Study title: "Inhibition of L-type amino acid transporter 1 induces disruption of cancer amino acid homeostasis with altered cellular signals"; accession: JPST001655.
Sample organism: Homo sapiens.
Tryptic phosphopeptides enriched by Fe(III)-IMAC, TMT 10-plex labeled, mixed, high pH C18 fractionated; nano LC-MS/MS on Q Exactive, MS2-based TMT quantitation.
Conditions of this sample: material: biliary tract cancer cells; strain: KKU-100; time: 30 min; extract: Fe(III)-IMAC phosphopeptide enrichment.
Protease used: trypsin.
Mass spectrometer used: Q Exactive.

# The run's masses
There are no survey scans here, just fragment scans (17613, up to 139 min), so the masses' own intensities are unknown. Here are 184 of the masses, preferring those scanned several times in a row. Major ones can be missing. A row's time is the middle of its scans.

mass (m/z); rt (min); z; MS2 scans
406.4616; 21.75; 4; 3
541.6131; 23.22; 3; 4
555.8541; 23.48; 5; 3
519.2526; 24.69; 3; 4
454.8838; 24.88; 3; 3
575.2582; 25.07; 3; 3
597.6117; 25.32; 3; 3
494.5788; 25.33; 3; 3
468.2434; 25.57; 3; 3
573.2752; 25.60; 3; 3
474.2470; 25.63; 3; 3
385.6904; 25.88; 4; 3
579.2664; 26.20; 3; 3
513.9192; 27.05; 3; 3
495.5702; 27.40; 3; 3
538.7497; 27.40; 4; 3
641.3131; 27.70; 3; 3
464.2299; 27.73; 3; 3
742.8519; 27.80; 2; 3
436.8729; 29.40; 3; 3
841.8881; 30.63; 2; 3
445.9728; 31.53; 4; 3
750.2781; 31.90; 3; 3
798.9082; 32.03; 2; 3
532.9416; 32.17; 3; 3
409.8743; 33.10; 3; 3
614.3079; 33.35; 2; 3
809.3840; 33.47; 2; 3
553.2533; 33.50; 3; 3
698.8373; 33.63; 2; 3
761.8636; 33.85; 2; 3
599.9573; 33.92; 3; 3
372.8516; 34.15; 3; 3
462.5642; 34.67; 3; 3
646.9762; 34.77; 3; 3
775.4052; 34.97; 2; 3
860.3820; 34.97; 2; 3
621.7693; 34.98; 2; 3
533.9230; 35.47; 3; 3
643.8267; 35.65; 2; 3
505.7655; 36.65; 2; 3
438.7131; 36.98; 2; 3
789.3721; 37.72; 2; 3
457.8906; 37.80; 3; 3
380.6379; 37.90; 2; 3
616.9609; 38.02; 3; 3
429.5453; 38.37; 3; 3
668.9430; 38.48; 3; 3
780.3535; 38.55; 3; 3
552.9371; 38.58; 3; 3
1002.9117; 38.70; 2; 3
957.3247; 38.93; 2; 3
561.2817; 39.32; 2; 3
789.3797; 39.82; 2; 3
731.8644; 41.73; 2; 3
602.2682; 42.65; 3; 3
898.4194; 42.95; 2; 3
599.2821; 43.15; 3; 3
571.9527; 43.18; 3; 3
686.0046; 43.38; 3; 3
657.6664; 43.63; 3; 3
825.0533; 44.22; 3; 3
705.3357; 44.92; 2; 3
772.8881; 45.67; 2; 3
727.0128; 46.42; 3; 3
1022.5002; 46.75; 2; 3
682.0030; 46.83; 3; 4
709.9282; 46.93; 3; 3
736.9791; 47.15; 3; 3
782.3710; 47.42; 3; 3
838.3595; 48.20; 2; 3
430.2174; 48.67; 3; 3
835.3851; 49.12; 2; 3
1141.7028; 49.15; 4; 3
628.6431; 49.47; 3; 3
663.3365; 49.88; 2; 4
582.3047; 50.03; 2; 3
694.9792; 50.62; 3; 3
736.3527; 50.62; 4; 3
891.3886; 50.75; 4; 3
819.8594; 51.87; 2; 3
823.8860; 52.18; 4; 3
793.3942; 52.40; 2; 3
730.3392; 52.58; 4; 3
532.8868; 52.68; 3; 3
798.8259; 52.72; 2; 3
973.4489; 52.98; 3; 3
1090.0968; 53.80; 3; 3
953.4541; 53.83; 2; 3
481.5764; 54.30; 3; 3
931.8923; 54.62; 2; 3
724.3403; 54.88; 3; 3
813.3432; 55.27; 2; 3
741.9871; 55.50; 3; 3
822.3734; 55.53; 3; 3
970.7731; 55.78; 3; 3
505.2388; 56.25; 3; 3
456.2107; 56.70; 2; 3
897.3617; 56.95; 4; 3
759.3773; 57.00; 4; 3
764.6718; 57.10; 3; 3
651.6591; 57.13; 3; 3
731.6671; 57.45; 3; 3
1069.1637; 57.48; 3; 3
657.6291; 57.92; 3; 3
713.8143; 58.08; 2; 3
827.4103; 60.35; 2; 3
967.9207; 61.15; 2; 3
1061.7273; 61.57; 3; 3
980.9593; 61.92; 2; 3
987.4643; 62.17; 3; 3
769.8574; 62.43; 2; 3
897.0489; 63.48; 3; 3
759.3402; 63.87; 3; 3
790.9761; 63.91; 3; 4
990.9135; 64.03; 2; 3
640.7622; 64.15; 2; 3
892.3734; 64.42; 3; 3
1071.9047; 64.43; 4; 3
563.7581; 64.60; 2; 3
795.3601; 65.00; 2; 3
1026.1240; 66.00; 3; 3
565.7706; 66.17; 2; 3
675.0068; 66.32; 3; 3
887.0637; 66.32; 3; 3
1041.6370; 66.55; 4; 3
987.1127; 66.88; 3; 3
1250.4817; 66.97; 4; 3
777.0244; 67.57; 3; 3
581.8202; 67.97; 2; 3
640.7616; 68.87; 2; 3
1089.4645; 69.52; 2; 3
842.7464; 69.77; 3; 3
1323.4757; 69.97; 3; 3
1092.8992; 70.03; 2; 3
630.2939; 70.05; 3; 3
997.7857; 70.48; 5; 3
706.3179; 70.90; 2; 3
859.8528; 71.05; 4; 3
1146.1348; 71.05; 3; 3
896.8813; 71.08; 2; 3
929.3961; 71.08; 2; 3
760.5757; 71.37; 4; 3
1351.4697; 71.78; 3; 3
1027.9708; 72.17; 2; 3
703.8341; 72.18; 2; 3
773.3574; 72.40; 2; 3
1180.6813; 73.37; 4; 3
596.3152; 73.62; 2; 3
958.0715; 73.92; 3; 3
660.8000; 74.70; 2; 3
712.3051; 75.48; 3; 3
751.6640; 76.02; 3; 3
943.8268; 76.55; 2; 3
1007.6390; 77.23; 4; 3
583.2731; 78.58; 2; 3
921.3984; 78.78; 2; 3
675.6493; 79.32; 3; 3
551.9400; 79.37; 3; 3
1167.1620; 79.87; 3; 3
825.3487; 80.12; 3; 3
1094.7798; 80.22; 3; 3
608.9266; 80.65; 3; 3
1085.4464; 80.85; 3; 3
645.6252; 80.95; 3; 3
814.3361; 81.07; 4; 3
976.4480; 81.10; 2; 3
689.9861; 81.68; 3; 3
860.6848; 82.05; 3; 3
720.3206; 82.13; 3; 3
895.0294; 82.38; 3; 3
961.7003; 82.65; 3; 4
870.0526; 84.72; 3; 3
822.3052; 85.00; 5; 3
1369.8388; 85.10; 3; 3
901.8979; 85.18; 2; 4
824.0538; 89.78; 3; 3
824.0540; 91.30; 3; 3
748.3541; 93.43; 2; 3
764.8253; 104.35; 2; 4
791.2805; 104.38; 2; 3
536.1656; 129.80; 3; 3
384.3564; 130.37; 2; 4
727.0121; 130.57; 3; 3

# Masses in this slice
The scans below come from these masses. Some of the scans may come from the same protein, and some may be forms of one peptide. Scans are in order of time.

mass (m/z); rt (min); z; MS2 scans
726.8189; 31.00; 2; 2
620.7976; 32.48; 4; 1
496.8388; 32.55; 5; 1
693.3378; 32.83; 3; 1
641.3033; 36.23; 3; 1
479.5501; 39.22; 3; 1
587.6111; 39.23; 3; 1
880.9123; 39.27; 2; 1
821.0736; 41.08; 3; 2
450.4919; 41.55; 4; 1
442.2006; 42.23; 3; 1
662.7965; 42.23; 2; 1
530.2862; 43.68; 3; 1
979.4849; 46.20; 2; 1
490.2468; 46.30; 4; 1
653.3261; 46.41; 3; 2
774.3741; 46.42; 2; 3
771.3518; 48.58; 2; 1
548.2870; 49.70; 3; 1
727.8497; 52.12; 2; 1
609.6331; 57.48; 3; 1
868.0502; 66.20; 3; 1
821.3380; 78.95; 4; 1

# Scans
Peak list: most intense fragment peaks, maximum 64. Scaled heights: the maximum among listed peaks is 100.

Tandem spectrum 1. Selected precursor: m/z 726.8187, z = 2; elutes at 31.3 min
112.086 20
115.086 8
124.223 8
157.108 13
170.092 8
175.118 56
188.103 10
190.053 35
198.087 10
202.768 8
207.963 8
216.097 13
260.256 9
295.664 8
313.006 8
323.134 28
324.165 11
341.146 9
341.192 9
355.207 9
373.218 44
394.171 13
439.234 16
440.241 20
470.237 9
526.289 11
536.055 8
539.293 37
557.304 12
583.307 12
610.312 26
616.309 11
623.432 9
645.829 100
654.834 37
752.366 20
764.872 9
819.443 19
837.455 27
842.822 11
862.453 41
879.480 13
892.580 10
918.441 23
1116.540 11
Ion assignments: 175.118 (y1 +R) | 373.218 (y3 +PT) | 190.053 (b1 +(+42.01)-M(+15.99)) | 157.108 (y1-H2O) | 355.207 (y3-H2O) | 539.293 (y5-H3PO4) | 879.480 (y8-H3PO4) | 440.241 (y8-H3PO4^2) | 526.289 (y10-H3PO4^2) | 583.307 (y11-H3PO4^2) | 341.146 (b3-CH4SO) | 752.366 (b7-CH4SO) | 341.192 (int(PSR)) | 112.086 (Imm-R-NH3)
Top candidate: (+42.01)-M(+15.99)NTAPSRPS(+79.97)PTR, probability 75%; or (+42.01)-M(+15.99)NTAPS(+79.97)RPSPTR, probability 25%

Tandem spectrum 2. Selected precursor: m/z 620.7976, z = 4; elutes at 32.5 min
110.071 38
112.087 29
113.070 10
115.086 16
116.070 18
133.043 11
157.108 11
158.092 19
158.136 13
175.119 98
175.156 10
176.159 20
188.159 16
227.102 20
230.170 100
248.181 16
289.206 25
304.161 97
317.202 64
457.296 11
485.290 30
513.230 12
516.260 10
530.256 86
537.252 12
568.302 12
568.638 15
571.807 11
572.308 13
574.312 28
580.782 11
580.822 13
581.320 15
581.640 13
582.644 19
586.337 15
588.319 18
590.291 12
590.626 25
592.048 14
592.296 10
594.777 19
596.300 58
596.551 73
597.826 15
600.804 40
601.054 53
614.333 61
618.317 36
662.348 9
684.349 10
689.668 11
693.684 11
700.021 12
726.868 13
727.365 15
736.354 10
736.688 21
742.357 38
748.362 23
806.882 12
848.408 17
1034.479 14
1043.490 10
Ion assignments: 175.119 (y1 +R) | 304.161 (y2 +E) | 530.256 (y4 +PE) | 317.202 (b1 +(+229.16)-S) | 485.290 (b3 +PA) | 614.333 (b4 +E) | 594.777 (b8^2) | 157.108 (y1-H2O) | 158.092 (y1-NH3) | 513.230 (y4-NH3) | 597.826 (y8-H3PO4^2) | 662.348 (y9-H3PO4^2) | 726.868 (y10-H3PO4^2) | 289.206 (a1) | 457.296 (a3) | 586.337 (a4) | 596.300 (precursor-H3PO4^4) | 227.102 (int(PE)) | 110.071 (Imm-H) | 112.087 (Imm-R-NH3) | 133.043 (Imm-C(cam)) | 230.170 (intact tag) | 596.551 (precursor-H3PO4^4 M+1) | 727.365 (y10-H3PO4^2 M+1)
Top candidate: (+229.16)-SPAEC(+57.02)REEHSK(+229.16)T(+79.97)PEER, probability 75%; or (+229.16)-SPAEC(+57.02)REEHS(+79.97)K(+229.16)TPEER, probability 25%

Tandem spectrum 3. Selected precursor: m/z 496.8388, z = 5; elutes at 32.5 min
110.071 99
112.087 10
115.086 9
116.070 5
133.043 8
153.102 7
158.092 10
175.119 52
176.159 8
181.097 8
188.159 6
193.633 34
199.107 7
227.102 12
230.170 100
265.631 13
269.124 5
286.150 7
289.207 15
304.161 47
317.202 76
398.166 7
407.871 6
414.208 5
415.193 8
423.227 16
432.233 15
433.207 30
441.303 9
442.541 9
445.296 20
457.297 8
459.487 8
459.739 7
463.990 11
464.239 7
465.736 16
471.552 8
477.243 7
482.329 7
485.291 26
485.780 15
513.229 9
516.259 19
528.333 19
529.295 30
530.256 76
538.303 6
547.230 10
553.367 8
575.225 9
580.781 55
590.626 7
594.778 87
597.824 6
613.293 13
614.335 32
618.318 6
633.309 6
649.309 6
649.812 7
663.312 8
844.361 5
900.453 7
Ion assignments: 175.119 (y1 +R) | 304.161 (y2 +E) | 433.207 (y3 +E) | 530.256 (y4 +P) | 265.631 (y4^2) | 317.202 (b1 +(+229.16)-S) | 485.291 (b3 +PA) | 614.335 (b4 +E) | 465.736 (b6^2 +C(+57.02)R) | 594.778 (b8^2 +EE) | 663.312 (b9^2 +H) | 442.541 (b9^3) | 471.552 (b10^3 +S) | 158.092 (y1-NH3) | 286.150 (y2-H2O) | 415.193 (y3-H2O) | 513.229 (y4-NH3) | 613.293 (y5-H3PO4) | 485.780 (y6-H3PO4^2) | 529.295 (y7-H3PO4^2) | 597.824 (y8-H3PO4^2) | 289.207 (a1) | 457.297 (a3) | 477.243 (precursor-H3PO4^5) | 199.107 (int(PE-CO)) | 227.102 (int(PE)) | 445.296 (int(SK(+229.16))) | 575.225 (int(EC(+57.02)RE)) | 110.071 (Imm-H) | 112.087 (Imm-R-NH3) | 133.043 (Imm-C(cam)) | 230.170 (intact tag)
Top candidate: (+229.16)-SPAEC(+57.02)REEHSK(+229.16)T(+79.97)PEER, probability 99%

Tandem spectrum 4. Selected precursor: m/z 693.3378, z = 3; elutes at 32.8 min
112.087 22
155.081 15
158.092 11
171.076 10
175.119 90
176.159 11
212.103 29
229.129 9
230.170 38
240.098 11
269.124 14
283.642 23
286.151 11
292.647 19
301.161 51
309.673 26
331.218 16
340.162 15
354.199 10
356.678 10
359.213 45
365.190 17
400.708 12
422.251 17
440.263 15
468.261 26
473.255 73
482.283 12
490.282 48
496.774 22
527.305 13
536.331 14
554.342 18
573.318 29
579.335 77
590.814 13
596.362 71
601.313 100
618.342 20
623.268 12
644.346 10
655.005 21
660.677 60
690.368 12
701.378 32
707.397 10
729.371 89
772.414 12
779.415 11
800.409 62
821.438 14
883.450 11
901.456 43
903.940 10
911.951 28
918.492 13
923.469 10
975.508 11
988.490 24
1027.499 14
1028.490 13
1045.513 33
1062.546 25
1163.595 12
Ion assignments: 175.119 (y1 +R) | 331.218 (y2 +R) | 359.213 (b1 +(+229.16)-E) | 473.255 (b2 +N) | 601.313 (b3 +Q) | 729.371 (b4 +Q) | 800.409 (b5 +A) | 901.456 (b6 +T) | 988.490 (b7 +S) | 1045.513 (b8 +G) | 158.092 (y1-NH3) | 596.362 (y5-H3PO4) | 468.261 (y8-H3PO4^2) | 496.774 (y9-H3PO4^2) | 590.814 (y11-H3PO4^2) | 883.450 (b6-H2O) | 1027.499 (b8-H2O) | 1028.490 (b8-NH3) | 573.318 (a3) | 701.378 (a4) | 772.414 (a5) | 660.677 (precursor-H3PO4^3) | 155.081 (int(GP)) | 212.103 (int(PN)) | 269.124 (int(GPN)) | 340.162 (int(PNQ)) | 112.087 (Imm-R-NH3) | 230.170 (intact tag)
Top candidate: (+229.16)-ENQQATSGPNQPS(+79.97)VRR, probability 99%

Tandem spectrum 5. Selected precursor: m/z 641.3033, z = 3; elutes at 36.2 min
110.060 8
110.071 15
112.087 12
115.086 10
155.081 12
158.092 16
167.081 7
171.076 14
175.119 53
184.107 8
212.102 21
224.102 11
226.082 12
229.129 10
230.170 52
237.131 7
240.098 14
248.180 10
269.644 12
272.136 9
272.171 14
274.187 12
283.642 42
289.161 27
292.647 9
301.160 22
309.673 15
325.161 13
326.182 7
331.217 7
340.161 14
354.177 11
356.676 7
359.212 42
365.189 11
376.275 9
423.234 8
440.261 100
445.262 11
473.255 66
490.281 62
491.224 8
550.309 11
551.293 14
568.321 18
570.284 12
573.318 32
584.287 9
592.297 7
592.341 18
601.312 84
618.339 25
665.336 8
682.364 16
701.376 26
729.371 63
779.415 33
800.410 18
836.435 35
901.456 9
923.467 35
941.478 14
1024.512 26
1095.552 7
Compared with scan 4, this peptide measures about 156.10 Da lighter. Shared peaks include scan 4's b1, b2, b3, b4, b5, b6 and y1.
Ion assignments: 175.119 (y1 +R) | 274.187 (y2 +V) | 359.212 (b1 +(+229.16)-E) | 473.255 (b2 +N) | 601.312 (b3 +Q) | 729.371 (b4 +Q) | 800.410 (b5 +A) | 901.456 (b6 +T) | 158.092 (y1-NH3) | 440.261 (y4-H3PO4) | 568.321 (y5-H3PO4) | 682.364 (y6-H3PO4) | 779.415 (y7-H3PO4) | 836.435 (y8-H3PO4) | 923.467 (y9-H3PO4) | 1024.512 (y10-H3PO4) | 1095.552 (y11-H3PO4) | 584.287 (b3-NH3) | 331.217 (a1) | 445.262 (a2) | 573.318 (a3) | 701.376 (a4) | 155.081 (int(GP)) | 184.107 (int(PN-CO)) | 212.102 (int(PN)) | 340.161 (int(PNQ)) | 112.087 (Imm-R-NH3) | 230.170 (intact tag)
Top candidate: (+229.16)-ENQQATSGPNQPS(+79.97)VR, probability 99%

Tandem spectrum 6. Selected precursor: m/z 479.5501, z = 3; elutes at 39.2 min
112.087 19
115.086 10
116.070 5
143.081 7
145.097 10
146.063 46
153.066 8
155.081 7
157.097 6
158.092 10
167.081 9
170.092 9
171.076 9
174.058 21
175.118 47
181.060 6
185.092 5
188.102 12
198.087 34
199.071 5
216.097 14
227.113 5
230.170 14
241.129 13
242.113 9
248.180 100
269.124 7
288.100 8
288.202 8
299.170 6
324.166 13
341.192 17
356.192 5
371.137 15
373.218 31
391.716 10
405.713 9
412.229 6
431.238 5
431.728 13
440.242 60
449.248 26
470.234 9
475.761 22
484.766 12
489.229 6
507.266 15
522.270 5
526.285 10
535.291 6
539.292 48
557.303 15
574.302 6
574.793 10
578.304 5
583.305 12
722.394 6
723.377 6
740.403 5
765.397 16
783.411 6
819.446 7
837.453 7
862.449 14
Ion assignments: 175.118 (y1 +R) | 373.218 (y3 +PT) | 557.303 (y5 +PS) | 489.229 (y8^2 +PS(+79.97)R) | 174.058 (b1 +(+42.01)-M) | 288.100 (b2 +N) | 158.092 (y1-NH3) | 356.192 (y3-NH3) | 539.292 (y5-H2O) | 391.716 (y7-H3PO4^2) | 440.242 (y8-H3PO4^2) | 475.761 (y9-H3PO4^2) | 526.285 (y10-H3PO4^2) | 583.305 (y11-H3PO4^2) | 371.137 (b3-H2O) | 146.063 (a1) | 341.192 (int(RPS)) | 112.087 (Imm-R-NH3)
Top candidate: (+42.01)-MNTAPS(+79.97)RPSPTR, probability 55%; or (+42.01)-MNTAPSRPS(+79.97)PTR, probability 40%

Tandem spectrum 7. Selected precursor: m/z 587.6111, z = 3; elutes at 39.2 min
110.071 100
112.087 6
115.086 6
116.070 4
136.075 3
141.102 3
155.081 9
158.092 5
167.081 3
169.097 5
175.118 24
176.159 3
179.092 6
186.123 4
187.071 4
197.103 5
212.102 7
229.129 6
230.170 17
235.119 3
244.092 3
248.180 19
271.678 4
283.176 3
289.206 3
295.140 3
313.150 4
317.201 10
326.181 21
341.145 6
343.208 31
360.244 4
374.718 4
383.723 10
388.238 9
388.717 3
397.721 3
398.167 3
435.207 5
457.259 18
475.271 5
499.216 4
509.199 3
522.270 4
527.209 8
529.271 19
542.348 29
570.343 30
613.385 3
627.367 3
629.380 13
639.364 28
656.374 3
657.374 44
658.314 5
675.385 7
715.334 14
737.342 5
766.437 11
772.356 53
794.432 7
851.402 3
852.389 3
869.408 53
Ion assignments: 175.118 (y1 +R) | 343.208 (y3 +PA) | 529.271 (y5 +GE) | 658.314 (y6 +E) | 715.334 (y7 +G) | 772.356 (y8 +G) | 869.408 (y9 +P) | 435.207 (y9^2) | 317.201 (b1 +(+229.16)-S) | 388.238 (b2 +A) | 475.271 (b3 +S) | 158.092 (y1-NH3) | 229.129 (y2-NH3) | 326.181 (y3-NH3) | 851.402 (y9-H2O) | 852.389 (y9-NH3) | 457.259 (b3-H2O) | 570.343 (b4-H2O) | 657.374 (b5-H3PO4) | 737.342 (b5-H2O) | 794.432 (b6-H3PO4) | 397.721 (b6-H3PO4^2) | 289.206 (a1) | 360.244 (a2) | 141.102 (int(PA-CO)) | 155.081 (int(PG)) | 169.097 (int(PA)) | 187.071 (int(GE)) | 212.102 (int(PGG)) | 235.119 (int(HP)) | 244.092 (int(GGE)) | 341.145 (int(PGGE)) | 398.167 (int(PGGEG)) | 527.209 (int(PGGEGE)) | 110.071 (Imm-H) | 112.087 (Imm-R-NH3) | 230.170 (intact tag)
Top candidate: (+229.16)-SASLS(+79.97)HPGGEGEPAR, probability 75%; or (+229.16)-SAS(+79.97)LSHPGGEGEPAR, probability 25%

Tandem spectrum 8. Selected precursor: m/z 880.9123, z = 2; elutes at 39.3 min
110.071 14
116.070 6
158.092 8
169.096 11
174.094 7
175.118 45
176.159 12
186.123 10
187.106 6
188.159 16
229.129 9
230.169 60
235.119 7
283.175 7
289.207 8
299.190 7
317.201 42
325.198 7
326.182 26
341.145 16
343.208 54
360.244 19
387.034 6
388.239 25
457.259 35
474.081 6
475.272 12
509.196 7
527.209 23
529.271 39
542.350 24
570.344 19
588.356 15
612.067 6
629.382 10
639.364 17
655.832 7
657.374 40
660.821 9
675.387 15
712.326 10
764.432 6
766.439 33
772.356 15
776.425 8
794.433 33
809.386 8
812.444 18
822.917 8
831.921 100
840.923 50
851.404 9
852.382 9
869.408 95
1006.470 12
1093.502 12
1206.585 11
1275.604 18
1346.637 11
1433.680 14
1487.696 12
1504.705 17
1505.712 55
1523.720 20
Ion assignments: 175.118 (y1 +R) | 343.208 (y3 +PA) | 529.271 (y5 +GE) | 772.356 (y8 +GGE) | 869.408 (y9 +P) | 1006.470 (y10 +H) | 317.201 (b1 +(+229.16)-S) | 388.239 (b2 +A) | 475.272 (b3 +S) | 588.356 (b4 +L) | 158.092 (y1-NH3) | 229.129 (y2-NH3) | 325.198 (y3-H2O) | 326.182 (y3-NH3) | 851.404 (y9-H2O) | 852.382 (y9-NH3) | 1275.604 (y13-H3PO4) | 1346.637 (y14-H3PO4) | 457.259 (b3-H2O) | 570.344 (b4-H2O) | 657.374 (b5-H3PO4) | 794.433 (b6-H3PO4) | 660.821 (b12-H3PO4^2) | 289.207 (a1) | 360.244 (a2) | 831.921 (precursor-H3PO4^2) | 169.096 (int(PA)) | 235.119 (int(HP)) | 341.145 (int(PGGE)) | 527.209 (int(PGGEGE)) | 110.071 (Imm-H) | 230.169 (intact tag)
Top candidate: (+229.16)-SASLS(+79.97)HPGGEGEPAR, probability 95%

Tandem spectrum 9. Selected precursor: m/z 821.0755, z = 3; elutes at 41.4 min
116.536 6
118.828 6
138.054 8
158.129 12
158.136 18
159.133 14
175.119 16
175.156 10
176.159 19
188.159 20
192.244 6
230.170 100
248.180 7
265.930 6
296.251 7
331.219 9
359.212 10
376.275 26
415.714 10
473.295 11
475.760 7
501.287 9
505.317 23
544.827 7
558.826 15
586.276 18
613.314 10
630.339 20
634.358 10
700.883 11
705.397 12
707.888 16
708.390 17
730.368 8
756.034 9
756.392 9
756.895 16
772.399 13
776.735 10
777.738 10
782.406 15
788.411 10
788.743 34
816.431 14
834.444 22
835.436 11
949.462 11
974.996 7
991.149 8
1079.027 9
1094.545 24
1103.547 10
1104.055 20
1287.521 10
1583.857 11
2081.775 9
Ion assignments: no ion series assigned
Top candidate: unknown

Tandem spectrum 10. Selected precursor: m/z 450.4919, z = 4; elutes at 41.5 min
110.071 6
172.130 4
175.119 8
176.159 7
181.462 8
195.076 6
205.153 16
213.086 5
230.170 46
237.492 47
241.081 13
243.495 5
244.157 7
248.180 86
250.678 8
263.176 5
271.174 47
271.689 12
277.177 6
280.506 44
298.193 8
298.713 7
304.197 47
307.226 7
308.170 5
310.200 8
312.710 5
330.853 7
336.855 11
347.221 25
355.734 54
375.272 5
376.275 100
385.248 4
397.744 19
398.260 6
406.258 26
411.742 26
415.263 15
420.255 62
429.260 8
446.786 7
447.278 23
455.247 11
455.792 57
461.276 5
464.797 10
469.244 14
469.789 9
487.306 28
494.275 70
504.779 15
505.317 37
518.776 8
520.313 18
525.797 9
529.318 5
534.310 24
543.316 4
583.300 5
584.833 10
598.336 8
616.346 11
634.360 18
Ion assignments: 376.275 (y1 +K(+229.16)) | 505.317 (y2 +E) | 634.360 (y3 +E) | 271.689 (b2^2 +(+229.16)-RR) | 181.462 (b2^3) | 469.244 (b5^2 +VS(+79.97)E) | 518.776 (b6^2 +V) | 583.300 (b7^2 +E) | 487.306 (y2-H2O) | 244.157 (y2-H2O^2) | 616.346 (y3-H2O) | 263.176 (b2-NH3^2) | 312.710 (b3-NH3^2) | 355.734 (b4-H3PO4^2) | 420.255 (b5-H3PO4^2) | 469.789 (b6-H3PO4^2) | 534.310 (b7-H3PO4^2) | 230.170 (intact tag)
Top candidate: (+229.16)-RRVS(+79.97)EVEEEK(+229.16), probability 99%

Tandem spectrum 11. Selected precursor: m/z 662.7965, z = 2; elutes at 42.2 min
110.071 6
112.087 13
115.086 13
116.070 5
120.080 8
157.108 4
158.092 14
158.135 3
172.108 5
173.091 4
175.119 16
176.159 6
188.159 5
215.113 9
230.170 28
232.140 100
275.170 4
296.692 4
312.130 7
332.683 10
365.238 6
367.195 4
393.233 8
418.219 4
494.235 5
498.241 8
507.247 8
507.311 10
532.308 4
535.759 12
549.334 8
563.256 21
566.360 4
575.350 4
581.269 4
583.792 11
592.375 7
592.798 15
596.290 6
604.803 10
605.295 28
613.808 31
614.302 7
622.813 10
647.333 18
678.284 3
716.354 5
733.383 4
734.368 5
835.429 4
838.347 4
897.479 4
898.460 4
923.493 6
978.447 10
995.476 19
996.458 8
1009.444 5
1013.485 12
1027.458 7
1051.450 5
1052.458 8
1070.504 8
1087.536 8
Ion assignments: 175.119 (y1 +R) | 232.140 (y2 +G) | 494.235 (y4 +FD) | 393.233 (b1 +(+229.16)-Y) | 549.334 (b2 +R) | 157.108 (y1-H2O) | 158.092 (y1-NH3) | 215.113 (y2-NH3) | 563.256 (y5-H3PO4) | 678.284 (y6-H3PO4) | 532.308 (b2-NH3) | 647.333 (b3-NH3) | 733.383 (b4-H3PO4) | 367.195 (b4-H3PO4^2) | 995.476 (b6-H3PO4) | 498.241 (b6-H3PO4^2) | 365.238 (a1) | 613.808 (precursor-H3PO4^2) | 112.087 (Imm-R-NH3) | 120.080 (Imm-F) | 230.170 (intact tag)
Top candidate: (+229.16)-YRDS(+79.97)FDGR, probability 99%

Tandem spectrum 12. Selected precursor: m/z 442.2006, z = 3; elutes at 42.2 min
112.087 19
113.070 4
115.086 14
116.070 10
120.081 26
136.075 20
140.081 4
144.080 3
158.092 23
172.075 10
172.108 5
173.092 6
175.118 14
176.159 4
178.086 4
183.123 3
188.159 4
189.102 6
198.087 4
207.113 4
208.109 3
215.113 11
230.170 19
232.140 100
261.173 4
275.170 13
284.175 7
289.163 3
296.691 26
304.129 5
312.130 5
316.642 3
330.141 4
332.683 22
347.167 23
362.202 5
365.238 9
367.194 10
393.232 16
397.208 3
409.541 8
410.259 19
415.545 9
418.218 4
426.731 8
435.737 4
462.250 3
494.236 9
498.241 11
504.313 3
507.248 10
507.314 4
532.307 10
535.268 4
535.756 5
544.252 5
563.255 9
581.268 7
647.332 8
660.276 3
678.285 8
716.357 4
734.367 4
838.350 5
Same neutral mass as scan 11, at another charge and at about the same time. The peaks in common include scan 11's b1, y1, y2 and y4.
Ion assignments: 175.118 (y1 +R) | 232.140 (y2 +G) | 347.167 (y3 +D) | 494.236 (y4 +F) | 393.232 (b1 +(+229.16)-Y) | 275.170 (b2^2 +R) | 332.683 (b3^2 +D) | 158.092 (y1-NH3) | 215.113 (y2-NH3) | 330.141 (y3-NH3) | 563.255 (y5-H3PO4) | 678.285 (y6-H3PO4) | 532.307 (b2-NH3) | 647.332 (b3-NH3) | 367.194 (b4-H3PO4^2) | 498.241 (b6-H3PO4^2) | 365.238 (a1) | 409.541 (precursor-H3PO4^3) | 112.087 (Imm-R-NH3) | 120.081 (Imm-F) | 136.075 (Imm-Y) | 230.170 (intact tag)
Top candidate: (+229.16)-YRDS(+79.97)FDGR, probability 99%

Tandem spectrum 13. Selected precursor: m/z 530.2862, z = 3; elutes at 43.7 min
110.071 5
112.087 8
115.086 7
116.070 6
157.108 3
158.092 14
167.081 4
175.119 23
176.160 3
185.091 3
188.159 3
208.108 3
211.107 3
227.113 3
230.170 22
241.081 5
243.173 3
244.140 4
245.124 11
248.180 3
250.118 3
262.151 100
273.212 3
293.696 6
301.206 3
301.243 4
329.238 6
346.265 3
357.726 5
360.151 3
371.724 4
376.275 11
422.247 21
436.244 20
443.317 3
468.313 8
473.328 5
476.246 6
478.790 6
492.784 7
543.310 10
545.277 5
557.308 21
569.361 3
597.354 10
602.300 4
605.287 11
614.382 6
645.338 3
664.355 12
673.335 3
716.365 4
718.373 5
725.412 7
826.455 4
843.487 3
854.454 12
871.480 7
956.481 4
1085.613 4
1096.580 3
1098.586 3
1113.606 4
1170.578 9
Ion assignments: no ion series assigned
Top candidate: no reliable match

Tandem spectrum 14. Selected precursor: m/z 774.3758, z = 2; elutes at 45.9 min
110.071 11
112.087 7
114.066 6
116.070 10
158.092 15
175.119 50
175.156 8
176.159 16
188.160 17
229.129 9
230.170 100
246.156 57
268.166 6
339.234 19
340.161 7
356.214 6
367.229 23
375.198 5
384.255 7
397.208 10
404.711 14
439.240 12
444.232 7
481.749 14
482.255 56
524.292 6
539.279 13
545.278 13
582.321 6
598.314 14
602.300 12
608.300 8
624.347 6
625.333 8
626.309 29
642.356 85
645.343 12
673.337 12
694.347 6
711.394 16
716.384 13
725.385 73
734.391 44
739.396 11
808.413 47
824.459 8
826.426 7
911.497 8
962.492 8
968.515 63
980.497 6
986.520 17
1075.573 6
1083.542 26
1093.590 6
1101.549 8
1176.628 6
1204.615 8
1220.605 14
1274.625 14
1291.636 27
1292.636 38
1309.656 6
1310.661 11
Ion assignments: 175.119 (y1 +R) | 246.156 (y2 +A) | 375.198 (y3 +E) | 642.356 (y6 +PGL) | 367.229 (b1 +(+229.16)-H) | 482.255 (b2 +N(+0.98)) | 539.279 (b3 +G) | 626.309 (b4 +S) | 739.396 (b5 +L) | 158.092 (y1-NH3) | 229.129 (y2-NH3) | 624.347 (y6-H2O) | 625.333 (y6-NH3) | 824.459 (y8-H3PO4) | 911.497 (y9-H3PO4) | 968.515 (y10-H3PO4) | 1083.542 (y11-H3PO4) | 608.300 (b4-H2O) | 808.413 (b6-H3PO4) | 404.711 (b6-H3PO4^2) | 962.492 (b8-H3PO4) | 481.749 (b8-H3PO4^2) | 1075.573 (b9-H3PO4) | 1204.615 (b10-H3PO4) | 339.234 (a1) | 598.314 (a4) | 711.394 (a5) | 725.385 (precursor-H3PO4^2) | 268.166 (int(PGL)) | 397.208 (int(PGLE)) | 110.071 (Imm-H) | 112.087 (Imm-R-NH3) | 230.170 (intact tag)
Top candidate: (+229.16)-HN(+0.98)GSLS(+79.97)PGLEAR, probability 90%

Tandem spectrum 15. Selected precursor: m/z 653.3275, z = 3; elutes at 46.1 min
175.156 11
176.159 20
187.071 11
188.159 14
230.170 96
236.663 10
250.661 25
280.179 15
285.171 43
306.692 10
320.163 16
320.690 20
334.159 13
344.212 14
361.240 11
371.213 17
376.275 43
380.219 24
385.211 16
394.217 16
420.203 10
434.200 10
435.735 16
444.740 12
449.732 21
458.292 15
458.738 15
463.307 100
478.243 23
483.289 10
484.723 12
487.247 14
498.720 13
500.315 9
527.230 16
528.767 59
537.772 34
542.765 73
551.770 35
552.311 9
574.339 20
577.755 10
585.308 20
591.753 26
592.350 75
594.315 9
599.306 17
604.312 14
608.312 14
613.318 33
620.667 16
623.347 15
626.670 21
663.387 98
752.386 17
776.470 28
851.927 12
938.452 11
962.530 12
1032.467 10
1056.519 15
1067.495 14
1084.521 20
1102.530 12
Ion assignments: 376.275 (y1 +K(+229.16)) | 463.307 (y2 +S) | 592.350 (y3 +E) | 663.387 (y4 +A) | 776.470 (y5 +L) | 962.530 (y7 +GE) | 344.212 (b1 +(+229.16)-N) | 500.315 (b2 +R) | 250.661 (b2^2) | 334.159 (b3^2 +S(+79.97)) | 434.200 (b5^2 +AE) | 498.720 (b6^2 +E) | 527.230 (b7^2 +G) | 591.753 (b8^2 +E) | 574.339 (y3-H2O) | 483.289 (b2-NH3) | 285.171 (b3-H3PO4^2) | 320.690 (b4-H3PO4^2) | 385.211 (b5-H3PO4^2) | 449.732 (b6-H3PO4^2) | 478.243 (b7-H3PO4^2) | 1084.521 (b8-H3PO4) | 542.765 (b8-H3PO4^2) | 599.306 (b9-H3PO4^2) | 620.667 (precursor-H3PO4^3) | 187.071 (int(EG)) | 230.170 (intact tag)
Top candidate: (+229.16)-NRS(+79.97)AEEGELAESK(+229.16), probability 99%

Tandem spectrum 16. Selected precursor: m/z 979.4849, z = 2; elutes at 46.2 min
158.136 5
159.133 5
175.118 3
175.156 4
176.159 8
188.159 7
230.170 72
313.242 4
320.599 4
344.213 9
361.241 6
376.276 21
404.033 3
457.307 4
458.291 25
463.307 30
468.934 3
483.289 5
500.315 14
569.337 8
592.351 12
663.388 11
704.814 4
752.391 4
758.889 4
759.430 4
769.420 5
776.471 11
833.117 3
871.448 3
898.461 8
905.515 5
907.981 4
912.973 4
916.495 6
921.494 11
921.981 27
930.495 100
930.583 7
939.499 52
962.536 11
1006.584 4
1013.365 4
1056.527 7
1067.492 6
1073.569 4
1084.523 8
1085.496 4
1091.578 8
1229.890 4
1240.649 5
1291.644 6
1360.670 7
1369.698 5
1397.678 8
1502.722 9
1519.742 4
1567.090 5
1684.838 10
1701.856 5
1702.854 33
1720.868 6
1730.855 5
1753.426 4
Same neutral mass as scan 15, in a different charge state and at about the same time. Recurring here: that scan's b1, b2, y1, y2, y3, y4, y5 and y7.
Ion assignments: 376.276 (y1 +K(+229.16)) | 463.307 (y2 +S) | 592.351 (y3 +E) | 663.388 (y4 +A) | 776.471 (y5 +L) | 905.515 (y6 +E) | 962.536 (y7 +G) | 1091.578 (y8 +E) | 344.213 (b1 +(+229.16)-N) | 500.315 (b2 +R) | 1073.569 (y8-H2O) | 1360.670 (y11-H3PO4) | 758.889 (y12-H3PO4^2) | 483.289 (b2-NH3) | 569.337 (b3-H3PO4) | 769.420 (b5-H3PO4) | 898.461 (b6-H3PO4) | 1084.523 (b8-H3PO4) | 1397.678 (b11-H3PO4) | 930.495 (precursor-H3PO4^2) | 230.170 (intact tag)
Top candidate: (+229.16)-NRS(+79.97)AEEGELAESK(+229.16), probability 99%

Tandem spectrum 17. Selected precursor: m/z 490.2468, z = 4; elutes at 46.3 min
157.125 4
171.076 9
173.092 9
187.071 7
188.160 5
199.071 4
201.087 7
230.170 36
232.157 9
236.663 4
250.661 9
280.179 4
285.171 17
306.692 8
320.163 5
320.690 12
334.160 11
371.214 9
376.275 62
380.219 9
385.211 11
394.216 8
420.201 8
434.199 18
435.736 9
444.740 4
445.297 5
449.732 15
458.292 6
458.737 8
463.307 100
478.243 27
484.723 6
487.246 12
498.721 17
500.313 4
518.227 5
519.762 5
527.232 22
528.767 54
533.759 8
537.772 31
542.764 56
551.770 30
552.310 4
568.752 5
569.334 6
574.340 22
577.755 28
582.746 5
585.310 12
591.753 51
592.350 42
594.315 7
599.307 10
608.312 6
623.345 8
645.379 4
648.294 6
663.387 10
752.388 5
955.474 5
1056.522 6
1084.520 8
Same neutral mass as scan 15, at another charge and at about the same time. Recurring here: scan 15's b5^2, b6^2, b7^2, b8^2, y1, y2, y3 and y4.
Ion assignments: 376.275 (y1 +K(+229.16)) | 463.307 (y2 +S) | 232.157 (y2^2) | 592.350 (y3 +E) | 663.387 (y4 +A) | 500.313 (b2 +(+229.16)-NR) | 250.661 (b2^2) | 334.160 (b3^2 +S(+79.97)) | 434.199 (b5^2 +AE) | 498.721 (b6^2 +E) | 527.232 (b7^2 +G) | 591.753 (b8^2 +E) | 648.294 (b9^2 +L) | 445.297 (y2-H2O) | 574.340 (y3-H2O) | 645.379 (y4-H2O) | 569.334 (b3-H3PO4) | 285.171 (b3-H3PO4^2) | 320.690 (b4-H3PO4^2) | 385.211 (b5-H3PO4^2) | 449.732 (b6-H3PO4^2) | 955.474 (b7-H3PO4) | 478.243 (b7-H3PO4^2) | 518.227 (b7-H2O^2) | 1084.520 (b8-H3PO4) | 542.764 (b8-H3PO4^2) | 582.746 (b8-H2O^2) | 599.307 (b9-H3PO4^2) | 173.092 (int(AE-CO)) | 187.071 (int(EG)) | 201.087 (int(AE)) | 230.170 (intact tag)
Top candidate: (+229.16)-NRS(+79.97)AEEGELAESK(+229.16), probability 99%

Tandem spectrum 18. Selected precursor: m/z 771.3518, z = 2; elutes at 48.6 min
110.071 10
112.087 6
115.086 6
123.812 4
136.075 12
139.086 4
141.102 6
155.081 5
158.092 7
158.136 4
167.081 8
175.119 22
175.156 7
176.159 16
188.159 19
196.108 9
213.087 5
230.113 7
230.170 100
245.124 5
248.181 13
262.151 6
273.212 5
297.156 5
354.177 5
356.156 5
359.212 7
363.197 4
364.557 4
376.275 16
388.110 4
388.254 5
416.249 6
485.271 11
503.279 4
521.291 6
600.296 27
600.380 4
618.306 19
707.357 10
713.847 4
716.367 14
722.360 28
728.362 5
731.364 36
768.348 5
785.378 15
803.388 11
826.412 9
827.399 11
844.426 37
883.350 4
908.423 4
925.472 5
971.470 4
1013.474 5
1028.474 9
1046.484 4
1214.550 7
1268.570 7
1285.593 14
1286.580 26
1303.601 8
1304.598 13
Ion assignments: 175.119 (y1 +R) | 262.151 (y2 +S) | 363.197 (y3 +T) | 716.367 (y7) | 844.426 (y8 +Q) | 416.249 (b1 +(+229.16)-W) | 883.350 (b5) | 158.092 (y1-NH3) | 245.124 (y2-NH3) | 826.412 (y8-H2O) | 827.399 (y8-NH3) | 1028.474 (y10-H3PO4) | 485.271 (b2-H3PO4) | 600.296 (b3-H3PO4) | 728.362 (b4-H3PO4) | 785.378 (b5-H3PO4) | 388.254 (a1) | 722.360 (precursor-H3PO4^2) | 297.156 (int(PAQ)) | 354.177 (int(QGPA)) | 112.087 (Imm-R-NH3) | 230.170 (intact tag)
Top candidate: (+229.16)-WS(+79.97)DQGPAQTSR, probability 99%

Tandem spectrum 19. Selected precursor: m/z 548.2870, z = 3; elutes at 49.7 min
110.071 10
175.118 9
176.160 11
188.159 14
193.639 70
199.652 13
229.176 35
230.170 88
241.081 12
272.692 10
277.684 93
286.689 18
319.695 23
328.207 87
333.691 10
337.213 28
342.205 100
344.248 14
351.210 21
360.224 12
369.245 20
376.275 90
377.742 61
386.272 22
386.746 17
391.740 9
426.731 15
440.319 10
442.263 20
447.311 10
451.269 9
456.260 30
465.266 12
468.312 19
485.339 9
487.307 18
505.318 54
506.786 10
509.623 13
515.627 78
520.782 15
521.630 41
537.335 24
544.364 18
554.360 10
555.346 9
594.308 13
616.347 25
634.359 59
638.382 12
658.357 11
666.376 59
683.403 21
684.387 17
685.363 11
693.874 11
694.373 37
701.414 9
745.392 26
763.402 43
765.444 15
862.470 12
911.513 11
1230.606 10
Relative to scan 10, this peptide measures about 156.10 Da lighter. Shared peaks include that scan's y1, y2 and y3. Shifted by that mass, divided by the ion's charge: scan 10's b2^2 to 193.639 (b1^2 here).
Ion assignments: 376.275 (y1 +K(+229.16)) | 505.318 (y2 +E) | 634.359 (y3 +E) | 763.402 (y4 +E) | 862.470 (y5 +V) | 386.272 (b1 +(+229.16)-R) | 193.639 (b1^2) | 485.339 (b2 +V) | 487.307 (y2-H2O) | 616.347 (y3-H2O) | 745.392 (y4-H2O) | 468.312 (b2-NH3) | 554.360 (b3-H3PO4) | 277.684 (b3-H3PO4^2) | 683.403 (b4-H3PO4) | 342.205 (b4-H3PO4^2) | 391.740 (b5-H3PO4^2) | 911.513 (b6-H3PO4) | 456.260 (b6-H3PO4^2) | 520.782 (b7-H3PO4^2) | 515.627 (precursor-H3PO4^3) | 230.170 (intact tag)
Top candidate: (+229.16)-RVS(+79.97)EVEEEK(+229.16), probability 99%

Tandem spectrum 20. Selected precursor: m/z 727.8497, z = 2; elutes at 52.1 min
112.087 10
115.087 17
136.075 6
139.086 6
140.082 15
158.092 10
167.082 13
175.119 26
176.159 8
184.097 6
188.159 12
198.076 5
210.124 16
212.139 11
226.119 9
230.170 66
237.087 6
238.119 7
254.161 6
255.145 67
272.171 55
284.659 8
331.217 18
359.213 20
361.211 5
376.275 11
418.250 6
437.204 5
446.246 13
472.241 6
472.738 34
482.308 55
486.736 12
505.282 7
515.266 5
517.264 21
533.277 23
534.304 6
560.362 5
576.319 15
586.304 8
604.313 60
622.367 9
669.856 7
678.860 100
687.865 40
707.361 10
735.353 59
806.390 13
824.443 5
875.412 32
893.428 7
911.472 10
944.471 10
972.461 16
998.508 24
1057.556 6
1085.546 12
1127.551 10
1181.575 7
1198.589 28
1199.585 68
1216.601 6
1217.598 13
Ion assignments: 175.119 (y1 +R) | 272.171 (y2 +P) | 482.308 (y4 +PL) | 359.213 (b1 +(+229.16)-E) | 446.246 (b2 +S) | 533.277 (b3 +S) | 604.313 (b4 +A) | 735.353 (b5 +M) | 806.390 (b6 +A) | 158.092 (y1-NH3) | 254.161 (y2-H2O) | 255.145 (y2-NH3) | 622.367 (y6-H3PO4) | 824.443 (y8-H3PO4) | 911.472 (y9-H3PO4) | 998.508 (y10-H3PO4) | 515.266 (b3-H2O) | 586.304 (b4-H2O) | 875.412 (b7-H3PO4) | 972.461 (b8-H3PO4) | 1085.546 (b9-H3PO4) | 331.217 (a1) | 418.250 (a2) | 505.282 (a3) | 576.319 (a4) | 707.361 (a5) | 678.860 (precursor-H3PO4^2) | 112.087 (Imm-R-NH3) | 230.170 (intact tag)
Top candidate: (+229.16)-ESSAMAS(+79.97)PLPR, probability 99%

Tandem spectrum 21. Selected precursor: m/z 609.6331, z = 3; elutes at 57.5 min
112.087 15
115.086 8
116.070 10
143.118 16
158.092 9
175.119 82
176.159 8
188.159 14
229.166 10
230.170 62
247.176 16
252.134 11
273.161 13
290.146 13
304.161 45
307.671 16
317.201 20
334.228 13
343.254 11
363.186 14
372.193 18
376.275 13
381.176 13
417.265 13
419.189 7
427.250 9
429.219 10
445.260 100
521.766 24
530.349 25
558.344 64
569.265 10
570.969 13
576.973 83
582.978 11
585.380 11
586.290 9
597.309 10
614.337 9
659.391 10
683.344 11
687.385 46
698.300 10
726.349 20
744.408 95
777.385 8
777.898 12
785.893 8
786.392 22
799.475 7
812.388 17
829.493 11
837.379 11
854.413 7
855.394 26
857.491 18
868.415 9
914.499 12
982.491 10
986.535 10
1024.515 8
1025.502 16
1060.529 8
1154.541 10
Ion assignments: 175.119 (y1 +R) | 290.146 (y2 +D) | 273.161 (y4^2 +VR) | 317.201 (b1 +(+229.16)-S) | 445.260 (b2 +Q) | 558.344 (b3 +L) | 687.385 (b4 +E) | 744.408 (b5 +G) | 857.491 (b6 +L) | 986.535 (b7 +E) | 158.092 (y1-NH3) | 429.219 (y3-NH3) | 614.337 (y5-H3PO4) | 307.671 (y5-H3PO4^2) | 372.193 (y6-H3PO4^2) | 521.766 (y9-H3PO4^2) | 586.290 (y10-H3PO4^2) | 427.250 (b2-H2O) | 777.898 (b12-H3PO4^2) | 417.265 (a2) | 530.349 (a3) | 659.391 (a4) | 829.493 (a6) | 576.973 (precursor-H3PO4^3) | 112.087 (Imm-R-NH3) | 230.170 (intact tag)
Top candidate: (+229.16)-SQLEGLEES(+79.97)VRDR, probability 99%

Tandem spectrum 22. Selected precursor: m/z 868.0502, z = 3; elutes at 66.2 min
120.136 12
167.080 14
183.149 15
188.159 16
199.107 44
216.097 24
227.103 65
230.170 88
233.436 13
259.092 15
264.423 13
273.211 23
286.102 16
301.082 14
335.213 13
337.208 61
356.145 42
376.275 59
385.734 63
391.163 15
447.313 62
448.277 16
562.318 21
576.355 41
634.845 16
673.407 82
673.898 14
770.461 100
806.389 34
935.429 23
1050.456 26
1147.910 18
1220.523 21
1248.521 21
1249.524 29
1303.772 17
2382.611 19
Ion assignments: 376.275 (y1 +K(+229.16)) | 447.313 (y2 +A) | 576.355 (y3 +E) | 673.407 (y4 +P) | 337.208 (y4^2) | 770.461 (y5 +P) | 385.734 (y5^2) | 448.277 (b2 +(+229.16)-AF) | 562.318 (b3 +N) | 806.389 (b5 +ED) | 935.429 (b6 +E) | 1050.456 (b7 +D) | 1248.521 (b9-H3PO4) | 273.211 (a1) | 199.107 (int(EP-CO)) | 227.103 (int(EP)) | 259.092 (int(EE)) | 356.145 (int(EPE)) | 391.163 (int(FNE)) | 230.170 (intact tag) | 1249.524 (b9-H3PO4 M+1)
Top candidate: (+229.16)-AFNEDEDS(+79.97)EPEEMPPEAK(+229.16), probability 99%

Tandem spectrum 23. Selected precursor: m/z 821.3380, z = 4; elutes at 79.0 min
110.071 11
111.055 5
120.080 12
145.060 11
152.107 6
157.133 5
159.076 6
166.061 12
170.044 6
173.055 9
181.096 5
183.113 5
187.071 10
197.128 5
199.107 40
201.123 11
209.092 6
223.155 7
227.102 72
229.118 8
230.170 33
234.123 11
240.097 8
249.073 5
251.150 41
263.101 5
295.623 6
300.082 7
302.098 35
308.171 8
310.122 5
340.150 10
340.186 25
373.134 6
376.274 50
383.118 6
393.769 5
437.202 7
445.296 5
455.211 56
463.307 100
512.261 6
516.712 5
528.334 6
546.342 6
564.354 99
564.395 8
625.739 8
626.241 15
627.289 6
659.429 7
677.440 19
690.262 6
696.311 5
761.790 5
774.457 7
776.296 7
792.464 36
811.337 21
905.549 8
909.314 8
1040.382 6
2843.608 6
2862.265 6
Ion assignments: no ion series assigned
Top candidate: unknown

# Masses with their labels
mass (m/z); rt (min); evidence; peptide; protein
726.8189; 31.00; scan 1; (+42.01)-M(+15.99)NTAPSRPS(+79.97)PTR (site uncertain); NCOA5
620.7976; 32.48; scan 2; (+229.16)-SPAEC(+57.02)REEHSK(+229.16)T(+79.97)PEER (site uncertain); TNKS1BP1
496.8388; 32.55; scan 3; (+229.16)-SPAEC(+57.02)REEHSK(+229.16)T(+79.97)PEER; TNKS1BP1
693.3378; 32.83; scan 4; (+229.16)-ENQQATSGPNQPS(+79.97)VRR; YBX3
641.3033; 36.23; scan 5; (+229.16)-ENQQATSGPNQPS(+79.97)VR; YBX3
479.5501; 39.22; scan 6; (+42.01)-MNTAPS(+79.97)RPSPTR (site uncertain); NCOA5
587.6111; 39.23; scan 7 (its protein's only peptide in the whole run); (+229.16)-SASLS(+79.97)HPGGEGEPAR (site uncertain); SHROOM1 (rests on one peptide)
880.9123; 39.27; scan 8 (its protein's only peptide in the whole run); (+229.16)-SASLS(+79.97)HPGGEGEPAR; SHROOM1 (rests on one peptide)
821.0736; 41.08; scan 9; unassigned; -
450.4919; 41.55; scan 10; (+229.16)-RRVS(+79.97)EVEEEK(+229.16); SART1
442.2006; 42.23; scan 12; (+229.16)-YRDS(+79.97)FDGR; NCOA5
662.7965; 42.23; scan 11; (+229.16)-YRDS(+79.97)FDGR; NCOA5
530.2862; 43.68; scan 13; unassigned; -
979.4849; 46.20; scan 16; (+229.16)-NRS(+79.97)AEEGELAESK(+229.16); TNKS1BP1
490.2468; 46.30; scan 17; (+229.16)-NRS(+79.97)AEEGELAESK(+229.16); TNKS1BP1
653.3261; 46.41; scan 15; (+229.16)-NRS(+79.97)AEEGELAESK(+229.16); TNKS1BP1
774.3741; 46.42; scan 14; (+229.16)-HN(+0.98)GSLS(+79.97)PGLEAR; TNKS1BP1
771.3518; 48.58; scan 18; (+229.16)-WS(+79.97)DQGPAQTSR; TNKS1BP1
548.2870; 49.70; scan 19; (+229.16)-RVS(+79.97)EVEEEK(+229.16); SART1
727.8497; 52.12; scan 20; (+229.16)-ESSAMAS(+79.97)PLPR; TNKS1BP1
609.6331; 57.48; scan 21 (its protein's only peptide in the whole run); (+229.16)-SQLEGLEES(+79.97)VRDR; PLXNB2 (rests on one peptide)
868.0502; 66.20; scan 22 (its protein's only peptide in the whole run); (+229.16)-AFNEDEDS(+79.97)EPEEMPPEAK(+229.16); PCNP (rests on one peptide)
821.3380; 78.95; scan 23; unassigned; -

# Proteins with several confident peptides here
- Scans 1, 6, 11 and 12: 2 peptides of Nuclear receptor coactivator 5 (NCOA5, Q9HCD5). These scans cover residues 1-12 and 148-155 of its 579 residues.
- Scans 2, 3, 14, 15, 16, 17, 18 and 20: 5 peptides of 182 kDa tankyrase-1-binding protein (TNKS1BP1, Q9C0C2). These scans cover residues 8-18, 228-243, 1380-1391, 1532-1542 and 1664-1676 of its 1729 residues.
- Scans 4 and 5: 2 peptides of Y-box-binding protein 3 (YBX3, P16989). These scans cover residues 312-327 of its 372 residues.
- Scans 10 and 19: 2 peptides of U4/U6.U5 tri-snRNP-associated protein 1 (SART1, O43290). These scans cover residues 445-454 of its 800 residues.